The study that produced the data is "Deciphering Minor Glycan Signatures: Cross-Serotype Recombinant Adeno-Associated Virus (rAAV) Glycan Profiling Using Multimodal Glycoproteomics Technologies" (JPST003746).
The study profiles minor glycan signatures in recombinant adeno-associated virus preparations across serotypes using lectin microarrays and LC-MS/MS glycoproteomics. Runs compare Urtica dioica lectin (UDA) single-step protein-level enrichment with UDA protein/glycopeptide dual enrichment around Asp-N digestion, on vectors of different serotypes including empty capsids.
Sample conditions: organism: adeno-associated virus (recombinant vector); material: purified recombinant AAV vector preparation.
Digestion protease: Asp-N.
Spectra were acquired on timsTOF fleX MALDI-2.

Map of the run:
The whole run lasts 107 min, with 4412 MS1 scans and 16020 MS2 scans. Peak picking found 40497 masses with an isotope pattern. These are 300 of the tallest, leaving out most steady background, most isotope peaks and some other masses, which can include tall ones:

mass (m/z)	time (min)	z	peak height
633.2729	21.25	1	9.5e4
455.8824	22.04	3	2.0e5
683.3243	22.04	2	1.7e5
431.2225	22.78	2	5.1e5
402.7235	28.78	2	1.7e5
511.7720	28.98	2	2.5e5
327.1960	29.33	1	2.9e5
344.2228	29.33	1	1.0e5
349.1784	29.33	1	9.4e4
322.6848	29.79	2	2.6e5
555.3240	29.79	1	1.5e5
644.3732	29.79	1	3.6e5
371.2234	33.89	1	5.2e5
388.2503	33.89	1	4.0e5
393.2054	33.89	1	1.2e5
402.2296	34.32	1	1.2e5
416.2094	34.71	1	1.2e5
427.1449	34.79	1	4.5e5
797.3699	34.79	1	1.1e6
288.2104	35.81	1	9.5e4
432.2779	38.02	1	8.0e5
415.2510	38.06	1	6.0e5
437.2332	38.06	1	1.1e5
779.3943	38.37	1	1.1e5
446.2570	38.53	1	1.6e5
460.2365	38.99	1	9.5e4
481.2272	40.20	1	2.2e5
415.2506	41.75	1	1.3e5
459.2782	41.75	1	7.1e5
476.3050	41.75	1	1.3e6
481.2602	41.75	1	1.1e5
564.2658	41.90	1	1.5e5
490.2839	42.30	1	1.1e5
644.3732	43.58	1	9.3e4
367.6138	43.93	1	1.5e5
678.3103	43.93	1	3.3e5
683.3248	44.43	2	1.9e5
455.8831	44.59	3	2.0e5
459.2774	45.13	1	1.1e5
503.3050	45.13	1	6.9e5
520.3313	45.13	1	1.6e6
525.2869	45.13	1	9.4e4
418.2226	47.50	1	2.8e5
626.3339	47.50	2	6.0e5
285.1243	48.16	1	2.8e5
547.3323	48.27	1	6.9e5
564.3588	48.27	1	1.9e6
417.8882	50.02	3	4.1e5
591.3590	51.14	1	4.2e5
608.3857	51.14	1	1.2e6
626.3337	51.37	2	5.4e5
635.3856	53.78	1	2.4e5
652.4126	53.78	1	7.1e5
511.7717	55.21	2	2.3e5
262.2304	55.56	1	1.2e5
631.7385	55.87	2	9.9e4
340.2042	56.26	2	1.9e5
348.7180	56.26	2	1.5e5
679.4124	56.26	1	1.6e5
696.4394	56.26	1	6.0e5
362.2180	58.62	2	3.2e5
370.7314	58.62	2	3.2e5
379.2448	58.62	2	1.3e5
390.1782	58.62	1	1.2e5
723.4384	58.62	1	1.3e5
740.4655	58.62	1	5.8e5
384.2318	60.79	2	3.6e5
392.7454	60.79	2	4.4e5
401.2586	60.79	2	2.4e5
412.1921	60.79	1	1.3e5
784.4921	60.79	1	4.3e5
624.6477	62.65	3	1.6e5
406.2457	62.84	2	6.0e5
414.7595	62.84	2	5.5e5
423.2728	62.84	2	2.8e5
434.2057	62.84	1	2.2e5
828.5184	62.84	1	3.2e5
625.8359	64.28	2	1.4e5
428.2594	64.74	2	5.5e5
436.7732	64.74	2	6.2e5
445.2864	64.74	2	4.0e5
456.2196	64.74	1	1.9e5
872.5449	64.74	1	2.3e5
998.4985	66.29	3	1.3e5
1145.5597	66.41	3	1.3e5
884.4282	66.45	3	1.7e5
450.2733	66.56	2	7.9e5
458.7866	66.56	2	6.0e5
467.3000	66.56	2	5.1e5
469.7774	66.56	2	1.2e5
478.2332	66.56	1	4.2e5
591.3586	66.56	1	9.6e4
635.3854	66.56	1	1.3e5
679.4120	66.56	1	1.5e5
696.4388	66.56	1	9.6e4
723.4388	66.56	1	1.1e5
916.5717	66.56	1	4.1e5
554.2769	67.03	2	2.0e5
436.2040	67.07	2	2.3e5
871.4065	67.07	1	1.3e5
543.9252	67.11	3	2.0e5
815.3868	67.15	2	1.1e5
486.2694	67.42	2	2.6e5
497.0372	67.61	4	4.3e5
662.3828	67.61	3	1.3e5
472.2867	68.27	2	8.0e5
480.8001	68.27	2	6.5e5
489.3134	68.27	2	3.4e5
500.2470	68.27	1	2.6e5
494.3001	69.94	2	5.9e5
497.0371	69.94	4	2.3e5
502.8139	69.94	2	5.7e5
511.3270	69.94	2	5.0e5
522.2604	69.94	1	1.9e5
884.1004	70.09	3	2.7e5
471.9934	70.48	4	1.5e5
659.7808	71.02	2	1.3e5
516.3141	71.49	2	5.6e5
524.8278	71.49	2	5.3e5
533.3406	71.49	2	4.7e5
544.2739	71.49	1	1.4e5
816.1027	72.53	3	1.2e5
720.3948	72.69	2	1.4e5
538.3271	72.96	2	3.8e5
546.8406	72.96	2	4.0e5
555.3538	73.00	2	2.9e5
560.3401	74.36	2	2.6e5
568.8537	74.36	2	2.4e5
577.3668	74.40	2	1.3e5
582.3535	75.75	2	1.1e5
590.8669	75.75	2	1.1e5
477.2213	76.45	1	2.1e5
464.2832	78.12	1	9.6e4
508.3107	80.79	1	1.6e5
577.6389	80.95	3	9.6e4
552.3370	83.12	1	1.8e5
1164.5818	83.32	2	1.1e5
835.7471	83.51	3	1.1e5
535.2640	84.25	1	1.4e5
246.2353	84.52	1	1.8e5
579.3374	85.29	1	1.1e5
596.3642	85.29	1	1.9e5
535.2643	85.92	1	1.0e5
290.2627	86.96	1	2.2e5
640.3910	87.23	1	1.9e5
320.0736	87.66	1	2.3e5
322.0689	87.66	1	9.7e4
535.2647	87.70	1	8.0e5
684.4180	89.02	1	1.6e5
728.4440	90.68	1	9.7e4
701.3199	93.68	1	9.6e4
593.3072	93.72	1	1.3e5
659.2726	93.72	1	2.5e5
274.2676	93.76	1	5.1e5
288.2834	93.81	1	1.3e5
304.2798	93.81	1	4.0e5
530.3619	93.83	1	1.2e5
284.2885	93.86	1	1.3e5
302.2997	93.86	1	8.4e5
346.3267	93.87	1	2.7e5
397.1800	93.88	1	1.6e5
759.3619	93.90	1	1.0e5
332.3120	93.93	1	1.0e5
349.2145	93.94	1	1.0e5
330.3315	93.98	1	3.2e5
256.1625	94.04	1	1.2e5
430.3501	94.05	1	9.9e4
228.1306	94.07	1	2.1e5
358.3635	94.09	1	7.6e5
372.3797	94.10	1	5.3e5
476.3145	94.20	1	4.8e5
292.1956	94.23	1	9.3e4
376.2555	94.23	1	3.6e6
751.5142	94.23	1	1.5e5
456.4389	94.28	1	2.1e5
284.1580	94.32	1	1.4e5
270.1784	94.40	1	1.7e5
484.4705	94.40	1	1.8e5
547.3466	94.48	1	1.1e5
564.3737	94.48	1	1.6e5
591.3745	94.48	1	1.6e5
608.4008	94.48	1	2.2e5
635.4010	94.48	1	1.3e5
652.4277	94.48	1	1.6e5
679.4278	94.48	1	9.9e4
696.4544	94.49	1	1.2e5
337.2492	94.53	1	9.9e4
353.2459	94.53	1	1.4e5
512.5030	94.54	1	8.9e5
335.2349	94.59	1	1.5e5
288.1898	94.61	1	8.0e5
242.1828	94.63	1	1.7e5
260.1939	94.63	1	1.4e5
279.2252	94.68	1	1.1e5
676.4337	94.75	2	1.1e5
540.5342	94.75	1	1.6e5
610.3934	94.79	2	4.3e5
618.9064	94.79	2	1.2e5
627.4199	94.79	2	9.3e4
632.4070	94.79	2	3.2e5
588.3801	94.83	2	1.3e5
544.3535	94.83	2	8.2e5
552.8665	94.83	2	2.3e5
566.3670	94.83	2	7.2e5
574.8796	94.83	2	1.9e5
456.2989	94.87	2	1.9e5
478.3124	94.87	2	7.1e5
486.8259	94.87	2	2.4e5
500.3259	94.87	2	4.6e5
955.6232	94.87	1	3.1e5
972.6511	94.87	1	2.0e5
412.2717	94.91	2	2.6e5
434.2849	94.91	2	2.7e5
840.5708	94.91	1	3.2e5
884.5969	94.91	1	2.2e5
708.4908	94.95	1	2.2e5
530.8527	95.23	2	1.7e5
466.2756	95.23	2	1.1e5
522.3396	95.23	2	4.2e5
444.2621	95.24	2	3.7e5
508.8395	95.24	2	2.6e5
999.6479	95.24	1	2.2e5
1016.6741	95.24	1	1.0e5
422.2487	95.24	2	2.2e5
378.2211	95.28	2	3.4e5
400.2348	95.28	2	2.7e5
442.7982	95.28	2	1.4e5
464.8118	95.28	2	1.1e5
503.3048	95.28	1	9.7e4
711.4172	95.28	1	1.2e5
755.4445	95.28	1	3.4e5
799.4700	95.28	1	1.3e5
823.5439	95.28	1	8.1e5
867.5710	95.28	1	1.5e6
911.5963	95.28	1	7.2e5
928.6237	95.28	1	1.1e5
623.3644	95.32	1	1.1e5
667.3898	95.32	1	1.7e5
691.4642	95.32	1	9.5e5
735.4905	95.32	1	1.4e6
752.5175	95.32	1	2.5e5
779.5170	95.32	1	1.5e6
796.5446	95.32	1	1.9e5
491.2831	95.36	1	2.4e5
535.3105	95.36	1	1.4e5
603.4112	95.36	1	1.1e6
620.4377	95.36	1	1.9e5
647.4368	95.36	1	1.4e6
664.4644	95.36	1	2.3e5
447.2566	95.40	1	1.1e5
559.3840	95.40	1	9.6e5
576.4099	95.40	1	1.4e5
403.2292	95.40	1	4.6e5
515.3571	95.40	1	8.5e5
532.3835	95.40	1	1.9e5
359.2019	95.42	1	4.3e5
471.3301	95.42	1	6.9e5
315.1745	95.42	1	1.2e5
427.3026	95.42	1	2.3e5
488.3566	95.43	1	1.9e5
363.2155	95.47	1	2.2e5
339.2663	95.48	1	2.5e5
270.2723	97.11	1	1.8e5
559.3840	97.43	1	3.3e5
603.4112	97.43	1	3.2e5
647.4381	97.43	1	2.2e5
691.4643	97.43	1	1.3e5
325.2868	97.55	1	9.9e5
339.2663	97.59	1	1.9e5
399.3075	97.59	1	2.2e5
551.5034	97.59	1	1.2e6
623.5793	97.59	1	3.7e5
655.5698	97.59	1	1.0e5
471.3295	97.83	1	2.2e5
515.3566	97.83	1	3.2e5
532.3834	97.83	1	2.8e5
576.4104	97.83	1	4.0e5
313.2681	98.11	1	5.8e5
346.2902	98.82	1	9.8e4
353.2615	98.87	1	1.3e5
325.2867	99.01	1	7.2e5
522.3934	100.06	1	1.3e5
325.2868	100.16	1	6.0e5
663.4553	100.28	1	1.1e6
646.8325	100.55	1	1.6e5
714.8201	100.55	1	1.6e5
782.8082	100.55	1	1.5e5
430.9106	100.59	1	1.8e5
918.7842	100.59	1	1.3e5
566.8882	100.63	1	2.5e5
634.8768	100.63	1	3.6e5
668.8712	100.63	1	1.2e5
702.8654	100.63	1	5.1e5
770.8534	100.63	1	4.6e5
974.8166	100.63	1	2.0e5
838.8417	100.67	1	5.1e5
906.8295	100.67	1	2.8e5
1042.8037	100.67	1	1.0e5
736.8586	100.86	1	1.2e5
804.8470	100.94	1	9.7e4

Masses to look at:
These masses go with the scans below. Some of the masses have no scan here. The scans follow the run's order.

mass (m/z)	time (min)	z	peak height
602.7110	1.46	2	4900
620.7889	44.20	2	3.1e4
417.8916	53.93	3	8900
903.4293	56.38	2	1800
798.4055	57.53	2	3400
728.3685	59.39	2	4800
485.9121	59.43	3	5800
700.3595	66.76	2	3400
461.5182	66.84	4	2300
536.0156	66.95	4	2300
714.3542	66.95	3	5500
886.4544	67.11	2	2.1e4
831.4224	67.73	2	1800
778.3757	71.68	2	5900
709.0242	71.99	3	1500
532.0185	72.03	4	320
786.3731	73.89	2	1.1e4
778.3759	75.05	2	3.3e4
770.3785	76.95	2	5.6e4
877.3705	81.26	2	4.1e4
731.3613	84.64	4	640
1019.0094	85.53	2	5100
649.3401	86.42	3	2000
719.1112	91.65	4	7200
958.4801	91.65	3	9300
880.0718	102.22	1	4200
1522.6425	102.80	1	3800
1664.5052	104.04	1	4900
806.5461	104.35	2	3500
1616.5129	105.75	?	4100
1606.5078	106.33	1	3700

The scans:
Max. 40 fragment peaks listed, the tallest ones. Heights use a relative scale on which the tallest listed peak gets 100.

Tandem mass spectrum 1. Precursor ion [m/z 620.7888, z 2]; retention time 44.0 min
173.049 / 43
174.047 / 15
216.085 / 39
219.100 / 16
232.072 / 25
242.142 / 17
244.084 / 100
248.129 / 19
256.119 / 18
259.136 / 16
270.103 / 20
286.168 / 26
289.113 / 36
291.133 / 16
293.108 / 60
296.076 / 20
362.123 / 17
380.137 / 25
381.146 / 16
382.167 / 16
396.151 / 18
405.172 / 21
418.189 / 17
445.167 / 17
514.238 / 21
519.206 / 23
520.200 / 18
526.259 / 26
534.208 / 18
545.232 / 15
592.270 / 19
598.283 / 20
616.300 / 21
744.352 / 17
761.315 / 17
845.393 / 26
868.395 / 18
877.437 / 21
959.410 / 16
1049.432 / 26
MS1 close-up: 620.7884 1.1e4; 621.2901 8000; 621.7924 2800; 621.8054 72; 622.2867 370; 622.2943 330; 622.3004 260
Rank 1: DGALTGTYESAVG (confidence 45%) or other (confidence 55%)
Assignments: b7-H2O 598.283, b7 616.300

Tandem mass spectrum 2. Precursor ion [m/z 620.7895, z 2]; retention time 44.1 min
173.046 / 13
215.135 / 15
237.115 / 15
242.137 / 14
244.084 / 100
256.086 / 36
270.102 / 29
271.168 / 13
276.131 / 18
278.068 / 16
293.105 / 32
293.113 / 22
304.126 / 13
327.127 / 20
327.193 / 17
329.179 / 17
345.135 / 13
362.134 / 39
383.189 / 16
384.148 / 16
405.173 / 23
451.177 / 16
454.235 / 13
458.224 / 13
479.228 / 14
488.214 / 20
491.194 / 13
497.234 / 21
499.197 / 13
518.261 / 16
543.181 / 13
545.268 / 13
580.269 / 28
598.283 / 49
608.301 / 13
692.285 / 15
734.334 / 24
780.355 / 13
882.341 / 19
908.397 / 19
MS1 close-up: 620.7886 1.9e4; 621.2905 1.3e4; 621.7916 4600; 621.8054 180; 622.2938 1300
Rank 1: DGALTGTYESAVG (confidence 55%) or other (confidence 45%)
Assignments: b5 458.224, b6-H2O 497.234, b7-H2O 598.283, b9 908.397

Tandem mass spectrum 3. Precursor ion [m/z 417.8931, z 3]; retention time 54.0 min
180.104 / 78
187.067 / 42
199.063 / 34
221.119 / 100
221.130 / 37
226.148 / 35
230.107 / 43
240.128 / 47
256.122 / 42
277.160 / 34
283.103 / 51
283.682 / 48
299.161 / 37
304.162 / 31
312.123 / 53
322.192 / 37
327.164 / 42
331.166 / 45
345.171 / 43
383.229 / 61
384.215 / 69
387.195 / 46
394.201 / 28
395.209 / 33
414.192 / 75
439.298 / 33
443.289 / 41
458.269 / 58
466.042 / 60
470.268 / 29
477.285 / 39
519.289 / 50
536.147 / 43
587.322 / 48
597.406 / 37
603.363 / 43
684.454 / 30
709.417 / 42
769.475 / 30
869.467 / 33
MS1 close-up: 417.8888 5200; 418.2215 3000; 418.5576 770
Rank 1: no peptide assigned

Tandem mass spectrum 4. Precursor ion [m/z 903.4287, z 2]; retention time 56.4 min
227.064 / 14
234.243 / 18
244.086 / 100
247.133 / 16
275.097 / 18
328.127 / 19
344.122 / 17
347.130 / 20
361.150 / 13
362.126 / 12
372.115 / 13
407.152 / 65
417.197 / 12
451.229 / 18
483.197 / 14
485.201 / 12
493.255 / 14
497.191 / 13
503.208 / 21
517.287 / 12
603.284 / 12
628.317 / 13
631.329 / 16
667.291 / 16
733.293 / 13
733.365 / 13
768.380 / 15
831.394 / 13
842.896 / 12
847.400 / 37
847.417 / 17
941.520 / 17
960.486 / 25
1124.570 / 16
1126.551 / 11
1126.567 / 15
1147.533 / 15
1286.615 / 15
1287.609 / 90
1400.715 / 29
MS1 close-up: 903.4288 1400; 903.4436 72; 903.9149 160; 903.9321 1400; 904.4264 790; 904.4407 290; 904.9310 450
Rank 1: DQYLYYLNRTQNQS (confidence 90%)
Assignments: b2-NH3 227.064, b3 407.152, b4-NH3 503.208, YLYY internal 603.284, y6 733.365, y7 847.400, y8 960.486, y10 1286.615

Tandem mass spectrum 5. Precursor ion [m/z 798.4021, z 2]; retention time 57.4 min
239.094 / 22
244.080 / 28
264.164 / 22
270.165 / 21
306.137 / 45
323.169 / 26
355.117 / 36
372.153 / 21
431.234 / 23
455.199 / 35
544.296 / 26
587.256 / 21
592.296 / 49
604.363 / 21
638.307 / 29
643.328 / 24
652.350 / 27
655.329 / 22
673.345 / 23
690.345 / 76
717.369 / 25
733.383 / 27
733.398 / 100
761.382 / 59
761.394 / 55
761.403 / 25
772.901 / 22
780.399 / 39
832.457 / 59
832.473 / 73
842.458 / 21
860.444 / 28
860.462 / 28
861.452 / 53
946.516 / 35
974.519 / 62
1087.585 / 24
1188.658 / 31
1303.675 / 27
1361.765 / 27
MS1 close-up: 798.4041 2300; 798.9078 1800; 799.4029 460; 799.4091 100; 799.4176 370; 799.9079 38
Rank 1: ERFGTVAVNLQSSST (confidence 90%)
Assignments: b10^2+ 544.296, b12-NH3^2+ 643.328, a7 733.398, b7 761.394, b8-H2O 842.458, b8 860.462, b10 1087.585

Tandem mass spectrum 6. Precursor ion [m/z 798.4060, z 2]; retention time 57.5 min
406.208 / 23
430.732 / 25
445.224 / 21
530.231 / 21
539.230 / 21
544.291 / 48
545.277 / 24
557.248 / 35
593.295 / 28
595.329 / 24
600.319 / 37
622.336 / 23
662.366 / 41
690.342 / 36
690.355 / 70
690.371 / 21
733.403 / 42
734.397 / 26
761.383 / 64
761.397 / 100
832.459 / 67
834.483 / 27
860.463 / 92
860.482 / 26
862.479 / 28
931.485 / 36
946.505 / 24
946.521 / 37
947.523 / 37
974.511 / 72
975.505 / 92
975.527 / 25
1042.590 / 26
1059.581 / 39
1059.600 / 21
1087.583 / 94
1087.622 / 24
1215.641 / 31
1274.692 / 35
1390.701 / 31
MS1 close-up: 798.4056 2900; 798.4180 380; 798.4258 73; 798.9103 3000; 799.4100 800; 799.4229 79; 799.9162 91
The same precursor as scan 5 and at about the same time. The peaks in common include that scan's b7, b8, b10 and b10^2+.
Rank 1: ERFGTVAVNLQSSST (confidence 90%)
Assignments: b8^2+ 430.732, b10^2+ 544.291, b6 690.355, b7 761.397, a8 832.459, b8 860.463, a9 946.505, b9 974.511, b10 1087.583, b11 1215.641

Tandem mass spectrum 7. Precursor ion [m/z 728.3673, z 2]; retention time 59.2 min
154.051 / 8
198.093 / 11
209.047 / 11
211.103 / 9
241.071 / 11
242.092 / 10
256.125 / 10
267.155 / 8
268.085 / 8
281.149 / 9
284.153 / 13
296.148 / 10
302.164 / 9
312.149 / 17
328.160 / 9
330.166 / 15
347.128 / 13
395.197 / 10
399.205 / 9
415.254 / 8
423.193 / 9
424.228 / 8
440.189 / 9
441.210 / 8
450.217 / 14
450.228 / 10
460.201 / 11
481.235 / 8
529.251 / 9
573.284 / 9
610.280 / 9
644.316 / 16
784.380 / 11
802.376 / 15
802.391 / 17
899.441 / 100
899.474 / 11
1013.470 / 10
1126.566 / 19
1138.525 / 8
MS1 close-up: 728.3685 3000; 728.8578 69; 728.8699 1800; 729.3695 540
Rank 1: ESIINPGTAMASHK (confidence 90%)
Assignments: b3 330.166, y4-H2O 424.228, y9-H2O^2+ 441.210, y9^2+ 450.228, y5 573.284, y6 644.316, y8-H2O 784.380, y8 802.391, y9 899.441, y10 1013.470, y11 1126.566

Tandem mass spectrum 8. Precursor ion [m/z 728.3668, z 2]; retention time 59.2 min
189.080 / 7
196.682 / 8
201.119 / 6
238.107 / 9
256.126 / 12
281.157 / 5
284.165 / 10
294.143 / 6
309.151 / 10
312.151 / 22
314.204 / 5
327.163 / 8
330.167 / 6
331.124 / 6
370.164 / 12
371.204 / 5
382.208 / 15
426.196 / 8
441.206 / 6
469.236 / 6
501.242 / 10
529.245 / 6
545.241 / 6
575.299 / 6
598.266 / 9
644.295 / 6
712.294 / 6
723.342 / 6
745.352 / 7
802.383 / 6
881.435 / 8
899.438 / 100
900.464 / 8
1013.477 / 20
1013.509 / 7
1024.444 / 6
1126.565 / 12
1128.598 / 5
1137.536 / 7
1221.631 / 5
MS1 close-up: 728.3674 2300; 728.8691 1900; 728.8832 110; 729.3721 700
Same precursor as scan 7 and at about the same time. Recurring here: that scan's b3, y8, y9, y10 and y11.
Rank 1: ESIINPGTAMASHK (confidence 90%)
Assignments: b3-H2O 312.151, PGTA internal 327.163, b3 330.167, y3 371.204, INPG internal 382.208, PGTAMA internal 529.245, y7 745.352, y8 802.383, y9-H2O 881.435, y9 899.438, y10 1013.477, y11 1126.565, y12-H2O 1221.631

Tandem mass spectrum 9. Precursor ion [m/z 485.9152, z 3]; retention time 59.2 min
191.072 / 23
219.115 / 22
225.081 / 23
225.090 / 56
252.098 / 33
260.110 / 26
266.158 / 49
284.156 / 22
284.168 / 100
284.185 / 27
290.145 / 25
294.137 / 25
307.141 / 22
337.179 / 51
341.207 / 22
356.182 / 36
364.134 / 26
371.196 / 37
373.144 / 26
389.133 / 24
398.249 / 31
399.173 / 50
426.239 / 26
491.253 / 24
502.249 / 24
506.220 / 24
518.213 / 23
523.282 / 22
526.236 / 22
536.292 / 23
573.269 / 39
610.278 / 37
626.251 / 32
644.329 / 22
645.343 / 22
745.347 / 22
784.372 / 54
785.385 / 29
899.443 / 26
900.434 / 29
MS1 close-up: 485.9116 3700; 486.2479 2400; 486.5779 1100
Rank 1: ESIINPGTAMASHK (confidence 40%) or other (confidence 60%)
Assignments: y2 284.168, y6 644.329, y8-H2O 784.372, y9 899.443

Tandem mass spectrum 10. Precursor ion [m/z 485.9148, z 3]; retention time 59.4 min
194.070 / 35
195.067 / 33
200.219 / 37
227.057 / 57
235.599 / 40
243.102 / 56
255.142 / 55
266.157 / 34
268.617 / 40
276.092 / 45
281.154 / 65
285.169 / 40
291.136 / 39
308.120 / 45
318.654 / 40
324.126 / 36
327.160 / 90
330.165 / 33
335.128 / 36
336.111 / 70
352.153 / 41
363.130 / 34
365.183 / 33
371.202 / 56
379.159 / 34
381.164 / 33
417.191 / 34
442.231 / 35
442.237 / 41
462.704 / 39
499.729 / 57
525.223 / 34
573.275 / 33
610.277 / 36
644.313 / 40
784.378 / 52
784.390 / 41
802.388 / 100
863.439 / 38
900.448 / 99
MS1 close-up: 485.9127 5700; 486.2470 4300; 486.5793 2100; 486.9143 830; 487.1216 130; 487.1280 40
Same neutral mass as scan 7, in a different charge state and at about the same time. Shared peaks include scan 7's b3, y5, y6 and y8.
Rank 1: ESIINPGTAMASHK (confidence 90%)
Assignments: b3 330.165, y3 371.202, y4 442.237, y5 573.275, y6 644.313, y8-H2O 784.378, y8 802.388

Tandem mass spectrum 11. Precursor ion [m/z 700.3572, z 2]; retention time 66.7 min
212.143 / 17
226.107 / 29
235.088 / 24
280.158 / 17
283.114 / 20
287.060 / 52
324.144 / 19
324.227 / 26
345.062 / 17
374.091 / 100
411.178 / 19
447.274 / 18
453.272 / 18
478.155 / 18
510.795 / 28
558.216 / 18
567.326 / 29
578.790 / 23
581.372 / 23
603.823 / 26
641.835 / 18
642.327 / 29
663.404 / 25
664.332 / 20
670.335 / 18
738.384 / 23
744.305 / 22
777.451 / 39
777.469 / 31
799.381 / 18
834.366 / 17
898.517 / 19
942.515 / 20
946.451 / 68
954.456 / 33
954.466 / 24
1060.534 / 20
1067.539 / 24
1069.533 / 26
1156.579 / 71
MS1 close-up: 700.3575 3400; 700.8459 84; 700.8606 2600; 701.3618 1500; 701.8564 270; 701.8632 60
Rank 1: unknown

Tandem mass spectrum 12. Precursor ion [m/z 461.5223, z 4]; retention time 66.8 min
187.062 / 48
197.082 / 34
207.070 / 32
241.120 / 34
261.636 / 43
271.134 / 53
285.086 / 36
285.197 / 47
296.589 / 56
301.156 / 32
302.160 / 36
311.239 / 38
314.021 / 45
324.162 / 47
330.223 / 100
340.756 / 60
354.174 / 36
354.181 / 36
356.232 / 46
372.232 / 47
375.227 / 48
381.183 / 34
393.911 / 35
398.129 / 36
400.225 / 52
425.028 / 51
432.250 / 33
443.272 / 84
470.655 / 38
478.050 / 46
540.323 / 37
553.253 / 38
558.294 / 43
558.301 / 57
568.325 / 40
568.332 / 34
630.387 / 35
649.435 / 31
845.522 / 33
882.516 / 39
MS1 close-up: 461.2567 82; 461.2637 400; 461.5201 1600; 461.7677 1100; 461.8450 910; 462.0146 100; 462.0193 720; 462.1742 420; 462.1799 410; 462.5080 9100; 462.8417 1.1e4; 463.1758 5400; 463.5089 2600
Rank 1: DAVRGSPAANVGVKVFKK (confidence 25%) or other (confidence 75%)
Assignments: y5 649.435

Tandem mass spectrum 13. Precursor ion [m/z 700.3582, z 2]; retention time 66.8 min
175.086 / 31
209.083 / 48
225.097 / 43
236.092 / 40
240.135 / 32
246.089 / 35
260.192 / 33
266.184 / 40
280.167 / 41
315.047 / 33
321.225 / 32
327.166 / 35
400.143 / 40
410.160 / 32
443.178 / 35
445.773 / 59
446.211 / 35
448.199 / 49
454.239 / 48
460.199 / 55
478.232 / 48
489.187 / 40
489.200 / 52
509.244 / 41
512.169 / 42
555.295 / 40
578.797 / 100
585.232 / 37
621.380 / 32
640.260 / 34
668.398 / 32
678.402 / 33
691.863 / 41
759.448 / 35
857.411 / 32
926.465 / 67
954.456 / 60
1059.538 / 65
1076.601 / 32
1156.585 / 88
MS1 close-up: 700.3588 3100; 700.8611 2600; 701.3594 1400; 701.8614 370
Rank 1: DKPLLEKSHC[+45.9877]IA (confidence 30%) or other (confidence 70%)
Assignments: y4 489.200, y10^2+ 578.797, y9 1059.538, y10 1156.585

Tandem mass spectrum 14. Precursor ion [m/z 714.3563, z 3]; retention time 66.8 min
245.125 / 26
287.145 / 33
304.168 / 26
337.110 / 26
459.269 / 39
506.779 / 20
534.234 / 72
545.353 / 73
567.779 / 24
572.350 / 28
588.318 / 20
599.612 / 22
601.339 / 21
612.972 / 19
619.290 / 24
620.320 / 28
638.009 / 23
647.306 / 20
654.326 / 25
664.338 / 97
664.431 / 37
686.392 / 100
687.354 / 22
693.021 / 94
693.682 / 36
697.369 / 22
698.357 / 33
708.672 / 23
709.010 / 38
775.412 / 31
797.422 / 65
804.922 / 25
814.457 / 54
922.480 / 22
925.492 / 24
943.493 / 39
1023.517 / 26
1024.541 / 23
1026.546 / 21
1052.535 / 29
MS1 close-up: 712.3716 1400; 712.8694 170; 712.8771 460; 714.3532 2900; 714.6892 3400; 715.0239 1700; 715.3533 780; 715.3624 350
Rank 1: DDFRIKFEM(ox)EQNLRQGV (confidence 99%)
Assignments: y4 459.269, b4 534.234, FRIK internal 545.353, y5 572.350, b5 647.306, y6 686.392, p-CH4SO^3+ 693.021, p-NH3^3+ 708.672, p-NH3^3+ 13C 709.010, b6 775.412, y7-NH3 797.422, y7 814.457, b7 922.480, y8-H2O 925.492, y8 943.493

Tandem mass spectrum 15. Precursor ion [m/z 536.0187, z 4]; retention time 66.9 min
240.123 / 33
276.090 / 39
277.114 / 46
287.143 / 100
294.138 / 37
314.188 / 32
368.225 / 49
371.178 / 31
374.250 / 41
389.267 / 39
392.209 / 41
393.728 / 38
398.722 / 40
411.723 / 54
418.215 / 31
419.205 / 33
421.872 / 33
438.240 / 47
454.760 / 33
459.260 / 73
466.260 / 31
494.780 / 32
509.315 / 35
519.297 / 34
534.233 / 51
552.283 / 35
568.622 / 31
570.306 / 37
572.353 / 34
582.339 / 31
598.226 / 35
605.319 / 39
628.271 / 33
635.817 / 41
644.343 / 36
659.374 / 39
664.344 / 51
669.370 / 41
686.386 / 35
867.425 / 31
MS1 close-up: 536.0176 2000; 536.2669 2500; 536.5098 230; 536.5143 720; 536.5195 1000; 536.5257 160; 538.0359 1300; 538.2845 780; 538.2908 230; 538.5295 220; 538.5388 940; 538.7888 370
The same neutral mass as scan 14, at another charge and at about the same time. The peaks in common include scan 14's b4, y4, y5 and y6.
Rank 1: DDFRIKFEM(ox)EQNLRQGV (confidence 90%)
Assignments: y4 459.260, b4 534.233, y5 572.353, y6-NH3 669.370, y6 686.386

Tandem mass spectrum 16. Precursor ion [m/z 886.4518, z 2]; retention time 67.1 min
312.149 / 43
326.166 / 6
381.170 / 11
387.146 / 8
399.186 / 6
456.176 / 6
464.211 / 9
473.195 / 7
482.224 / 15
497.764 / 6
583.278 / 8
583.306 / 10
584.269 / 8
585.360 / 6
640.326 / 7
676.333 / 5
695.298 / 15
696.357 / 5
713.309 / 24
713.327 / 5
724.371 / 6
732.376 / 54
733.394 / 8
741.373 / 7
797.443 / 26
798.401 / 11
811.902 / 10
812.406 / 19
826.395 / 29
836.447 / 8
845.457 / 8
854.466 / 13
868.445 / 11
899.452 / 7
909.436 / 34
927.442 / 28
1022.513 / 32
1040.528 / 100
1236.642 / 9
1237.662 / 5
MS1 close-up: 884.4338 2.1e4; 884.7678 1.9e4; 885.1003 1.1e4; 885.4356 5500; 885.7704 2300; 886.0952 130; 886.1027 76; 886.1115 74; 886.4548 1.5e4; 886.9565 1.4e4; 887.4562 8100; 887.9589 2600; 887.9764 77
Rank 1: DAGPDKELTLPVDSTTL (confidence 99%)
Assignments: PVDS internal 399.186, b5 456.176, PDKEL internal 583.306, b6 584.269, b13^2+ 676.333, b7-H2O 695.298, b7 713.309, y7 732.376, a8 798.401, b16-H2O^2+ 811.902, b16-NH3^2+ 812.406, b8 826.395, y8 845.457, a9 899.452, b9-H2O 909.436, b9 927.442, b10-H2O 1022.513, b10 1040.528, b12 1236.642

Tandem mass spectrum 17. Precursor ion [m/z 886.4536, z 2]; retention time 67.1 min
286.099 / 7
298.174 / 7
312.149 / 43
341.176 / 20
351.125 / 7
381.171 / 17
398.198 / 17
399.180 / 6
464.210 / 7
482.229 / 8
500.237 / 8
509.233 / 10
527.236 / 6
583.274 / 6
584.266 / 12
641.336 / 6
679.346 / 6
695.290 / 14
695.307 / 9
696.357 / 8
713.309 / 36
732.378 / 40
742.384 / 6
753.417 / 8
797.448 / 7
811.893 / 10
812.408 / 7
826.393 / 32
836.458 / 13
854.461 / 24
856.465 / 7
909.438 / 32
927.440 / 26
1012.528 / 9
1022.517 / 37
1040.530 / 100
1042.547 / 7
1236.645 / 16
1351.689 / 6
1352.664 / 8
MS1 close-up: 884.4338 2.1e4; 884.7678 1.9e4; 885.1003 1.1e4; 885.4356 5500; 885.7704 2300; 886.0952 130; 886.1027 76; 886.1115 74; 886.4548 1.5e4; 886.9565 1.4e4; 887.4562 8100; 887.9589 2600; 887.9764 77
Same precursor as scan 16 and at about the same time. The peaks in common include scan 16's b6, b7, b8, b9, b10, b12 and y7.
Rank 1: DAGPDKELTLPVDSTTL (confidence 90%)
Assignments: PVDST internal 500.237, b6 584.266, b7 713.309, y7 732.378, b16-H2O^2+ 811.893, b8 826.393, b9-H2O 909.438, b9 927.440, a10 1012.528, b10-H2O 1022.517, b10 1040.530, b12 1236.645

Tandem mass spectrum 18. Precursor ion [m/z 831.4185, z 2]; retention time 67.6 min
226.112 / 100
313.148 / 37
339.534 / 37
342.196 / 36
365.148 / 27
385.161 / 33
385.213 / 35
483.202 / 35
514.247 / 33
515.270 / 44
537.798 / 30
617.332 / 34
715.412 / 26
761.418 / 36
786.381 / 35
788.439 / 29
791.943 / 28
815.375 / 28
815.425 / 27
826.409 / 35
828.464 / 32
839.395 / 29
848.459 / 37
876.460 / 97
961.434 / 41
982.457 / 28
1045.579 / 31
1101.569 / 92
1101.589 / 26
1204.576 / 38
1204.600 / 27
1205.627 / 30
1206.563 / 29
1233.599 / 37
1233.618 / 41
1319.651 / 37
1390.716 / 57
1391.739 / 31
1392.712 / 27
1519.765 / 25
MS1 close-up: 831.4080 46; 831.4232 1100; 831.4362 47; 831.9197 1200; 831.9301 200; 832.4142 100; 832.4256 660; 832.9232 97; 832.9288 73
Rank 1: DLLFSRGSPAGMSVQP (confidence 80%) or other (confidence 20%)
Assignments: b3 342.196, y8 786.381, a8 848.459, b8 876.460, b11 1101.569, b13 1319.651

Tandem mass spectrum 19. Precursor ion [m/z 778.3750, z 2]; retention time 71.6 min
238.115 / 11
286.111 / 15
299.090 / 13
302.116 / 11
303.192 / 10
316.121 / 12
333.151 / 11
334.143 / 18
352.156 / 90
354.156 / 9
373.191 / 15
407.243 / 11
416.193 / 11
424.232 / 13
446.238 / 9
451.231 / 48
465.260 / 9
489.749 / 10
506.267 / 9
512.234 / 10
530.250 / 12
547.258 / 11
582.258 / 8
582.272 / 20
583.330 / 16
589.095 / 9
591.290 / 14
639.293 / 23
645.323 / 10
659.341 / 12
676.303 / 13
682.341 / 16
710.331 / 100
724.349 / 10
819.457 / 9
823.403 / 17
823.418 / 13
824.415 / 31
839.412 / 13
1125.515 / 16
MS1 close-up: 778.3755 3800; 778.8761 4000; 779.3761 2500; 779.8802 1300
Rank 1: DVHVMGALPGM(ox)VWQ (confidence 95%)
Assignments: PGM(ox) internal 302.116, MGAL internal 373.191, b4 451.231, b5 582.272, b6 639.293, b7 710.331, b8 823.418

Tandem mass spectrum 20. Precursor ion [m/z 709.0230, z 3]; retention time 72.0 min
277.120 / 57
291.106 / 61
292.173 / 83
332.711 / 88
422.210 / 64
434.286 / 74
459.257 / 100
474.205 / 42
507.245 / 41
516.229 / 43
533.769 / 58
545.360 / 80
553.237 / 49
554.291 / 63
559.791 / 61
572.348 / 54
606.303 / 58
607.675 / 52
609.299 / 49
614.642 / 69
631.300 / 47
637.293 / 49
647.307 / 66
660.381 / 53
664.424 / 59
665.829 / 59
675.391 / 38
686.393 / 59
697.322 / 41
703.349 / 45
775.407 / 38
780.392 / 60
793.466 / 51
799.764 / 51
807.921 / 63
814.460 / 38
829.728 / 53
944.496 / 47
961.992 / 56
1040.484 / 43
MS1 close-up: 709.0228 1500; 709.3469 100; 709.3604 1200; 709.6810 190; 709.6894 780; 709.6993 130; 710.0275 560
Against scan 14, this peptide measures about 16.00 Da lighter. Recurring here: that scan's b5, b6, y5, y6 and y7.
Rank 1: DDFRIKFEMEQNLRQGV (confidence 90%)
Assignments: y5 572.348, b5 647.307, y6 686.393, p-NH3^3+ 703.349, b6 775.407, y7 814.460

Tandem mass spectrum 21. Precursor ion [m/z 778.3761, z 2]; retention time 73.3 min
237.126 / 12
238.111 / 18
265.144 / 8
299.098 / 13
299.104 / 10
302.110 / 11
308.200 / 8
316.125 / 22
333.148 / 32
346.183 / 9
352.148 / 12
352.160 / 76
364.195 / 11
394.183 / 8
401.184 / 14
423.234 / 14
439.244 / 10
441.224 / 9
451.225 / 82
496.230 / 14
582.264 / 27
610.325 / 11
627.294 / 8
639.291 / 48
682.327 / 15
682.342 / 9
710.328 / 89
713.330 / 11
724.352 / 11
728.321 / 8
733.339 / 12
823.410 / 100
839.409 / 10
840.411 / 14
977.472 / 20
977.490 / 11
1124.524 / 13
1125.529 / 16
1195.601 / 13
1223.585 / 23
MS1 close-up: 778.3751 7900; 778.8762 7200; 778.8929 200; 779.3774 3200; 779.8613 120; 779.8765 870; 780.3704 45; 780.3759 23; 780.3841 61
Same precursor as scan 19, but 2 min later. Shared peaks include that scan's b4, b5, b6, b7 and b8.
Rank 1: DVHVMGALPGM(ox)VWQ (confidence 98%)
Assignments: y2-NH3 316.125, b3 352.160, PGM(ox)V internal 401.184, a4 423.234, b4 451.225, b5 582.264, b6 639.291, b7 710.328, y6 733.339, b8 823.410, b10 977.490, b11 1124.524, b11 13C 1125.529, b12 1223.585

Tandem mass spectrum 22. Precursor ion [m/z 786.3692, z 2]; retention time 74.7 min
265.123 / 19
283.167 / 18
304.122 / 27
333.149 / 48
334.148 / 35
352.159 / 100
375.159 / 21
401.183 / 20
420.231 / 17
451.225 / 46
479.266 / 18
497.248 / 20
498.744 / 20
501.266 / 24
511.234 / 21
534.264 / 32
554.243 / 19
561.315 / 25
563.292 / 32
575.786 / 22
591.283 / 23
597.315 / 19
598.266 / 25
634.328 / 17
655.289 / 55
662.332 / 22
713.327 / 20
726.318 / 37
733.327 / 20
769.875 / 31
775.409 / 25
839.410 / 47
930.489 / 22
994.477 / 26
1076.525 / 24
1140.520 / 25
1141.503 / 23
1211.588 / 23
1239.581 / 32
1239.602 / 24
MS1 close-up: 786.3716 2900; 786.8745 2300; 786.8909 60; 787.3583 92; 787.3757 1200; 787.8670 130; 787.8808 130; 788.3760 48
Compared with scan 21, the neutral mass is about 15.99 Da heavier. Recurring here: scan 21's b3, b4 and y6. Moved by the same mass: that scan's b6 to 655.289, b7 to 726.318, b8 to 839.410, b11 to 1140.520, b12 to 1239.581.
Rank 1: DVHVM(ox)GALPGM(ox)VWQ (confidence 90%) or DVHVM(ox)GALP(ox)GMVWQ (confidence 5%)
Assignments, taking the likeliest candidate: b3-H2O 334.148, b3 352.159, PGM(ox)V internal 401.183, b4 451.225, b10^2+ 497.248, b5-CH4SO 534.264, b6-CH4SO 591.283, b5 598.266, b6 655.289, b13^2+ 713.327, b7 726.318, y6 733.327, b8-CH4SO 775.409, b8 839.410, b11 1140.520, a12 1211.588, b12 1239.581

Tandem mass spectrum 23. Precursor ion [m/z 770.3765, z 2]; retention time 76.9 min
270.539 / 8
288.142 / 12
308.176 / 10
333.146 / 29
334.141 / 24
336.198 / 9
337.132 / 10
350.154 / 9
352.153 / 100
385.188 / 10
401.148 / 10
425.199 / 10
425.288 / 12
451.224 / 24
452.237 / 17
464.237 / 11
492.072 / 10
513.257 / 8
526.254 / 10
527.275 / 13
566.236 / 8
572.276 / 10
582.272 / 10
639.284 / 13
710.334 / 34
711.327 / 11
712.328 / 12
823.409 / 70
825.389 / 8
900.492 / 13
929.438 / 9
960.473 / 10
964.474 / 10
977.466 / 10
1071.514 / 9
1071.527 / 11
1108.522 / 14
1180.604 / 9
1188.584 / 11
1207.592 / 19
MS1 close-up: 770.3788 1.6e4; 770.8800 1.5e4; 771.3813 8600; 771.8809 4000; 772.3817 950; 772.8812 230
Relative to scan 19, the neutral mass is about 16.00 Da lighter. Recurring here: that scan's b4, b5, b6, b7 and b8.
Rank 1: DVHVMGALPGMVWQ (confidence 99%)
Assignments: VHV internal 336.198, b3 352.153, PGMV internal 385.188, b4 451.224, b5 582.272, b6 639.284, b7 710.334, b8 823.409, b10 977.466, b11 1108.522, y11 1188.584, b12 1207.592

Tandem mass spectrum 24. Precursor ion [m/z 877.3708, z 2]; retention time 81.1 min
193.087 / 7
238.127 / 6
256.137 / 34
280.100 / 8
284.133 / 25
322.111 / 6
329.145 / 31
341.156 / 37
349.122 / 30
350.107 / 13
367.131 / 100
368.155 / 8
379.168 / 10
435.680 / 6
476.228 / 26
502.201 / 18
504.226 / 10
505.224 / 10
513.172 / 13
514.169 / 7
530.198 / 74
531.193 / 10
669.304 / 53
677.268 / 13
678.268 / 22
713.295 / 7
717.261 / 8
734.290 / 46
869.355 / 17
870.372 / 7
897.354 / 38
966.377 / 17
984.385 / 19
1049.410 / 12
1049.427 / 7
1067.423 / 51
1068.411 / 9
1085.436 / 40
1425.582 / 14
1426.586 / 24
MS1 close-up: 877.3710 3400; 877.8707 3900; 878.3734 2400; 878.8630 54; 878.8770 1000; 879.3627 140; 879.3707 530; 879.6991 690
Rank 1: DNHYFGYSTPWGYF (confidence 99%)
Assignments: y2 329.145, b3-H2O 349.122, b3-NH3 350.107, b3 367.131, a4 502.201, PWGY internal 504.226, b4-NH3 513.172, b4 530.198, y5 669.304, b5 677.268, b12^2+ 713.295, b6-NH3 717.261, b6 734.290, a7 869.355, b7 897.354, b8-H2O 966.377, b8 984.385, b9-H2O 1067.423, b9-NH3 1068.411, b9 1085.436, b12 1425.582, b12 13C 1426.586

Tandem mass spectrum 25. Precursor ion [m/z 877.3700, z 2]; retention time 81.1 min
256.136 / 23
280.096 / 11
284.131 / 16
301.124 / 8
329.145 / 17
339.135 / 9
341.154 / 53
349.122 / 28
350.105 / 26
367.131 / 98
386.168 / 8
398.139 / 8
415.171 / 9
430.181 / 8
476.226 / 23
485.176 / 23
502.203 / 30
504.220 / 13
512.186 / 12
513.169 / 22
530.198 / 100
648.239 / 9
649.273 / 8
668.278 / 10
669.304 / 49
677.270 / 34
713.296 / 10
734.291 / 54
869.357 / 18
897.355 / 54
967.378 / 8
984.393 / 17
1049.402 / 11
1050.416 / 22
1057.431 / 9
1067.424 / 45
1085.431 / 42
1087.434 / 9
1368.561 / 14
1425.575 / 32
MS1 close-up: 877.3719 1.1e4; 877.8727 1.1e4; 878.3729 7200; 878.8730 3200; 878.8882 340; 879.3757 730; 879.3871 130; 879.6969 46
Same precursor as scan 24 and at about the same time. Recurring here: scan 24's b6, b7, b8, b9, b12, b12^2+, y2 and y5.
Rank 1: DNHYFGYSTPWGYF (confidence 99%)
Assignments: y2 329.145, a3 339.135, b3-H2O 349.122, b3-NH3 350.105, b3 367.131, y3 386.168, NHY internal 415.171, a4 502.203, PWGY internal 504.220, b4-H2O 512.186, b4-NH3 513.169, b4 530.198, a5 649.273, y5 669.304, b5 677.270, b12^2+ 713.296, b6 734.291, a7 869.357, b7 897.355, b8 984.393, a9 1057.431, b9-H2O 1067.424, b9 1085.431, b11 1368.561, b12 1425.575

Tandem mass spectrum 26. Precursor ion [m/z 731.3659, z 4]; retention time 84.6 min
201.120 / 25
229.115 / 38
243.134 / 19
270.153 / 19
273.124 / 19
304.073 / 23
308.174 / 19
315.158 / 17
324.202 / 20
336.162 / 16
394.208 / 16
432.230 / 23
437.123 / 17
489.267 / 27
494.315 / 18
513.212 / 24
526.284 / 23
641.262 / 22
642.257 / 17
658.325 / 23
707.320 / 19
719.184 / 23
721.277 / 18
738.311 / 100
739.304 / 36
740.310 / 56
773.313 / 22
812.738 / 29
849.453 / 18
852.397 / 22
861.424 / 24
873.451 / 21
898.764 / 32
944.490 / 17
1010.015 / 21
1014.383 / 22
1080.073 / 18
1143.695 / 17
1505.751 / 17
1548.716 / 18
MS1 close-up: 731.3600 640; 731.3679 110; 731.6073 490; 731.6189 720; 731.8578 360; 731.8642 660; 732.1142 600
Rank 1: DLLFSRGSPAGMSVQPKNWLPGPC[+45.9877]YR (confidence 35%) or other (confidence 65%)
Assignments: a2 201.120, b2 229.115, b4 489.267, y5 641.262, y6-NH3 721.277, y6 738.311, b23^3+ 812.738, y24^3+ 898.764

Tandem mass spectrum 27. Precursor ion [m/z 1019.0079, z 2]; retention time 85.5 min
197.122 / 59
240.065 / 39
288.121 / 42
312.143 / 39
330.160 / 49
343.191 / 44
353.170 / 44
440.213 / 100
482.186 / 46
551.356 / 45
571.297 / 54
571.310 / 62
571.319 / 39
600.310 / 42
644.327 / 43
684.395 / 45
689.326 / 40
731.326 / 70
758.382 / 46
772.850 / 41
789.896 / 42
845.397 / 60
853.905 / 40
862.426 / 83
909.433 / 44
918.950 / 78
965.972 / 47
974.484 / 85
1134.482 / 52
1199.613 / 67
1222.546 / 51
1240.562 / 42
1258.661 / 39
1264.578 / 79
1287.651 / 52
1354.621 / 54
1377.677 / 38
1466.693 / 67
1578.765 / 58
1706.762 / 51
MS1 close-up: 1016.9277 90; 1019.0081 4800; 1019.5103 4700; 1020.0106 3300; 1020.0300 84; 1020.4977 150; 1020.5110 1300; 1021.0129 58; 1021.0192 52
Rank 1: DLTQLLNNMRSQYEQLA (confidence 75%) or other (confidence 25%)
Assignments: b3 330.160, b4-H2O 440.213, b5 571.310, b10^2+ 600.310, b6 684.395, b14-NH3^2+ 845.397, b14^2+ 853.905, b15-NH3^2+ 909.433, b16-NH3^2+ 965.972, b16^2+ 974.484, b10 1199.613, y10-NH3 1222.546, y12 1466.693

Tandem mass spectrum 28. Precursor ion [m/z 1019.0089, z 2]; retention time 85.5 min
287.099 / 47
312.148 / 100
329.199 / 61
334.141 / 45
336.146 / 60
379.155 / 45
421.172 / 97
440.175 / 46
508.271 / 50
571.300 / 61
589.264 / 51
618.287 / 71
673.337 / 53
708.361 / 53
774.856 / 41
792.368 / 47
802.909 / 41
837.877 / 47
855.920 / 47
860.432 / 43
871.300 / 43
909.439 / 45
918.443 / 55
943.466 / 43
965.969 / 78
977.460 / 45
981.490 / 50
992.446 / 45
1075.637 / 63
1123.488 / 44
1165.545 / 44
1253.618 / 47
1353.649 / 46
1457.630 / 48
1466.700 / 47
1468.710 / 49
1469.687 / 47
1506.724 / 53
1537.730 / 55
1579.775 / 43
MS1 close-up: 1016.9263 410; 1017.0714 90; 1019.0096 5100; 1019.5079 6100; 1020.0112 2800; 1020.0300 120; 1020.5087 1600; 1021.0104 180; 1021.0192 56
Rank 1: DLTQLLNNMRSQYEQLA (confidence 30%) or other (confidence 70%)
Assignments: b5 571.300, b15-NH3^2+ 909.439, b16-NH3^2+ 965.969, y8-NH3 977.460, y11 1353.649, y12 1466.700, y13 1579.775

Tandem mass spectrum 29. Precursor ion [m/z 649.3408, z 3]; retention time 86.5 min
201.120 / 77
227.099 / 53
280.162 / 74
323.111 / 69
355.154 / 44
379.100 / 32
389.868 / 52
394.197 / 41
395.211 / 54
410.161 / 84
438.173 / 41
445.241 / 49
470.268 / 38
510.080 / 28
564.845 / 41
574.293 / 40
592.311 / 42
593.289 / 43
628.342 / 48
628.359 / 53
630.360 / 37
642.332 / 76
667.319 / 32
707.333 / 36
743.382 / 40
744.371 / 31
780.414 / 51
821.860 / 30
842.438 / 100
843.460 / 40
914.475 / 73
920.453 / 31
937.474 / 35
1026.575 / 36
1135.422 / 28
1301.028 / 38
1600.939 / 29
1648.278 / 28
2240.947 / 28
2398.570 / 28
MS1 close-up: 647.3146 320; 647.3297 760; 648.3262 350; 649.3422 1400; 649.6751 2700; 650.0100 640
Rank 1: none found

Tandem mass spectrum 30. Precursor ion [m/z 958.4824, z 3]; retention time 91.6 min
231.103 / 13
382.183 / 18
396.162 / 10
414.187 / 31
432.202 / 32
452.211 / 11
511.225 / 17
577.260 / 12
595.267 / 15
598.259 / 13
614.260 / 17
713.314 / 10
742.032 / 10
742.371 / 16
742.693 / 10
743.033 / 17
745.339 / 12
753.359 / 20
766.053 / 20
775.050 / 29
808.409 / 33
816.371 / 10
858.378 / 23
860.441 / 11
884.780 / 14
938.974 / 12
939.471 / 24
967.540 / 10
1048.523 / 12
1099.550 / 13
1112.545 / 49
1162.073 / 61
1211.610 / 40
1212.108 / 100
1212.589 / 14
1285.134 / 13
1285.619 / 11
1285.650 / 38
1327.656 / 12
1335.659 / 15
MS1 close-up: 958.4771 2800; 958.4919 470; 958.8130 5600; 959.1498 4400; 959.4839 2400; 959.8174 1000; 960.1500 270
Rank 1: DTKSYWKSLGISPFHEFAEVVFTAN (confidence 90%)
Assignments: PFH internal 382.183, b4 432.202, y4 452.211, PFHE internal 511.225, b5-H2O 577.260, b5 595.267, b16^2+ 938.974, y17^2+ 939.471, b19^2+ 1112.545, b20^2+ 1162.073, b21^2+ 1211.610, b21^2+ 13C 1212.108, y21-H2O^2+ 1212.589, b22^2+ 1285.134, b23^2+ 1335.659

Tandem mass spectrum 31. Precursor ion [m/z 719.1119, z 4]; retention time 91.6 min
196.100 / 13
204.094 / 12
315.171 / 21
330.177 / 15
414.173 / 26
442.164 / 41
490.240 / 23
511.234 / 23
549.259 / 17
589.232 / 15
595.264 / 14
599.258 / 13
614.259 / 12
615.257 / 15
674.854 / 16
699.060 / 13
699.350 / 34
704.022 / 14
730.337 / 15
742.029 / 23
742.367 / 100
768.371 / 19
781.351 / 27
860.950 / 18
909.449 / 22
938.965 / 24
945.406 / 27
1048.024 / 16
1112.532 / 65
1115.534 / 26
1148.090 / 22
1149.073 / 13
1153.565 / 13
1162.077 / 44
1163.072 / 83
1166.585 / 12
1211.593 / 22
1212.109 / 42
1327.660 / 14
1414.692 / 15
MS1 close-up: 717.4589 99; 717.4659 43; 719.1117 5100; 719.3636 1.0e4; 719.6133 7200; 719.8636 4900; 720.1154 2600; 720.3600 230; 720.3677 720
Same neutral mass as scan 30, at another charge and at about the same time. Shared peaks include scan 30's b5, b16^2+, b19^2+, b20^2+ and b21^2+.
Rank 1: DTKSYWKSLGISPFHEFAEVVFTAN (confidence 90%)
Assignments: y2 204.094, PFHE internal 511.234, b5 595.264, b12-H2O^2+ 674.854, b19^3+ 742.029, b6 781.351, b7 909.449, b16^2+ 938.965, b18^2+ 1048.024, b19^2+ 1112.532, b20-NH3^2+ 1153.565, b20^2+ 1162.077, b10 1166.585, b21^2+ 1211.593

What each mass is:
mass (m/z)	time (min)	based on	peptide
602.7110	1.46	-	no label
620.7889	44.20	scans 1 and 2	DGALTGTYESAVG (uncertain)
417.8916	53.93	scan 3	no label
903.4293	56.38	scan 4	DQYLYYLNRTQNQS
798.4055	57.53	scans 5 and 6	ERFGTVAVNLQSSST
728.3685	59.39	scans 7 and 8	ESIINPGTAMASHK
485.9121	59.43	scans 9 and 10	ESIINPGTAMASHK
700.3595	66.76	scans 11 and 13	DKPLLEKSHC[+45.9877]IA (only a guess)
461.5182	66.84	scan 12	DAVRGSPAANVGVKVFKK (only a guess)
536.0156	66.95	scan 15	DDFRIKFEM(ox)EQNLRQGV
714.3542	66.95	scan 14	DDFRIKFEM(ox)EQNLRQGV
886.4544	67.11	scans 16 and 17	DAGPDKELTLPVDSTTL
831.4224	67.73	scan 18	DLLFSRGSPAGMSVQP (uncertain)
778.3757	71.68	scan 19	DVHVMGALPGM(ox)VWQ
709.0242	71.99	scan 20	DDFRIKFEMEQNLRQGV
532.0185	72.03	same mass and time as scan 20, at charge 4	DDFRIKFEMEQNLRQGV
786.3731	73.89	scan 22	DVHVM(ox)GALPGM(ox)VWQ (site uncertain)
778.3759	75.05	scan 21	DVHVMGALPGM(ox)VWQ
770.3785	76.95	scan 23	DVHVMGALPGMVWQ
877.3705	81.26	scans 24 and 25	DNHYFGYSTPWGYF
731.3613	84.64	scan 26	DLLFSRGSPAGMSVQPKNWLPGPC[+45.9877]YR (only a guess)
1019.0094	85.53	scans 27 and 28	DLTQLLNNMRSQYEQLA (uncertain)
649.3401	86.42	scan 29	no label
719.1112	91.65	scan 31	DTKSYWKSLGISPFHEFAEVVFTAN
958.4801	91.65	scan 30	DTKSYWKSLGISPFHEFAEVVFTAN
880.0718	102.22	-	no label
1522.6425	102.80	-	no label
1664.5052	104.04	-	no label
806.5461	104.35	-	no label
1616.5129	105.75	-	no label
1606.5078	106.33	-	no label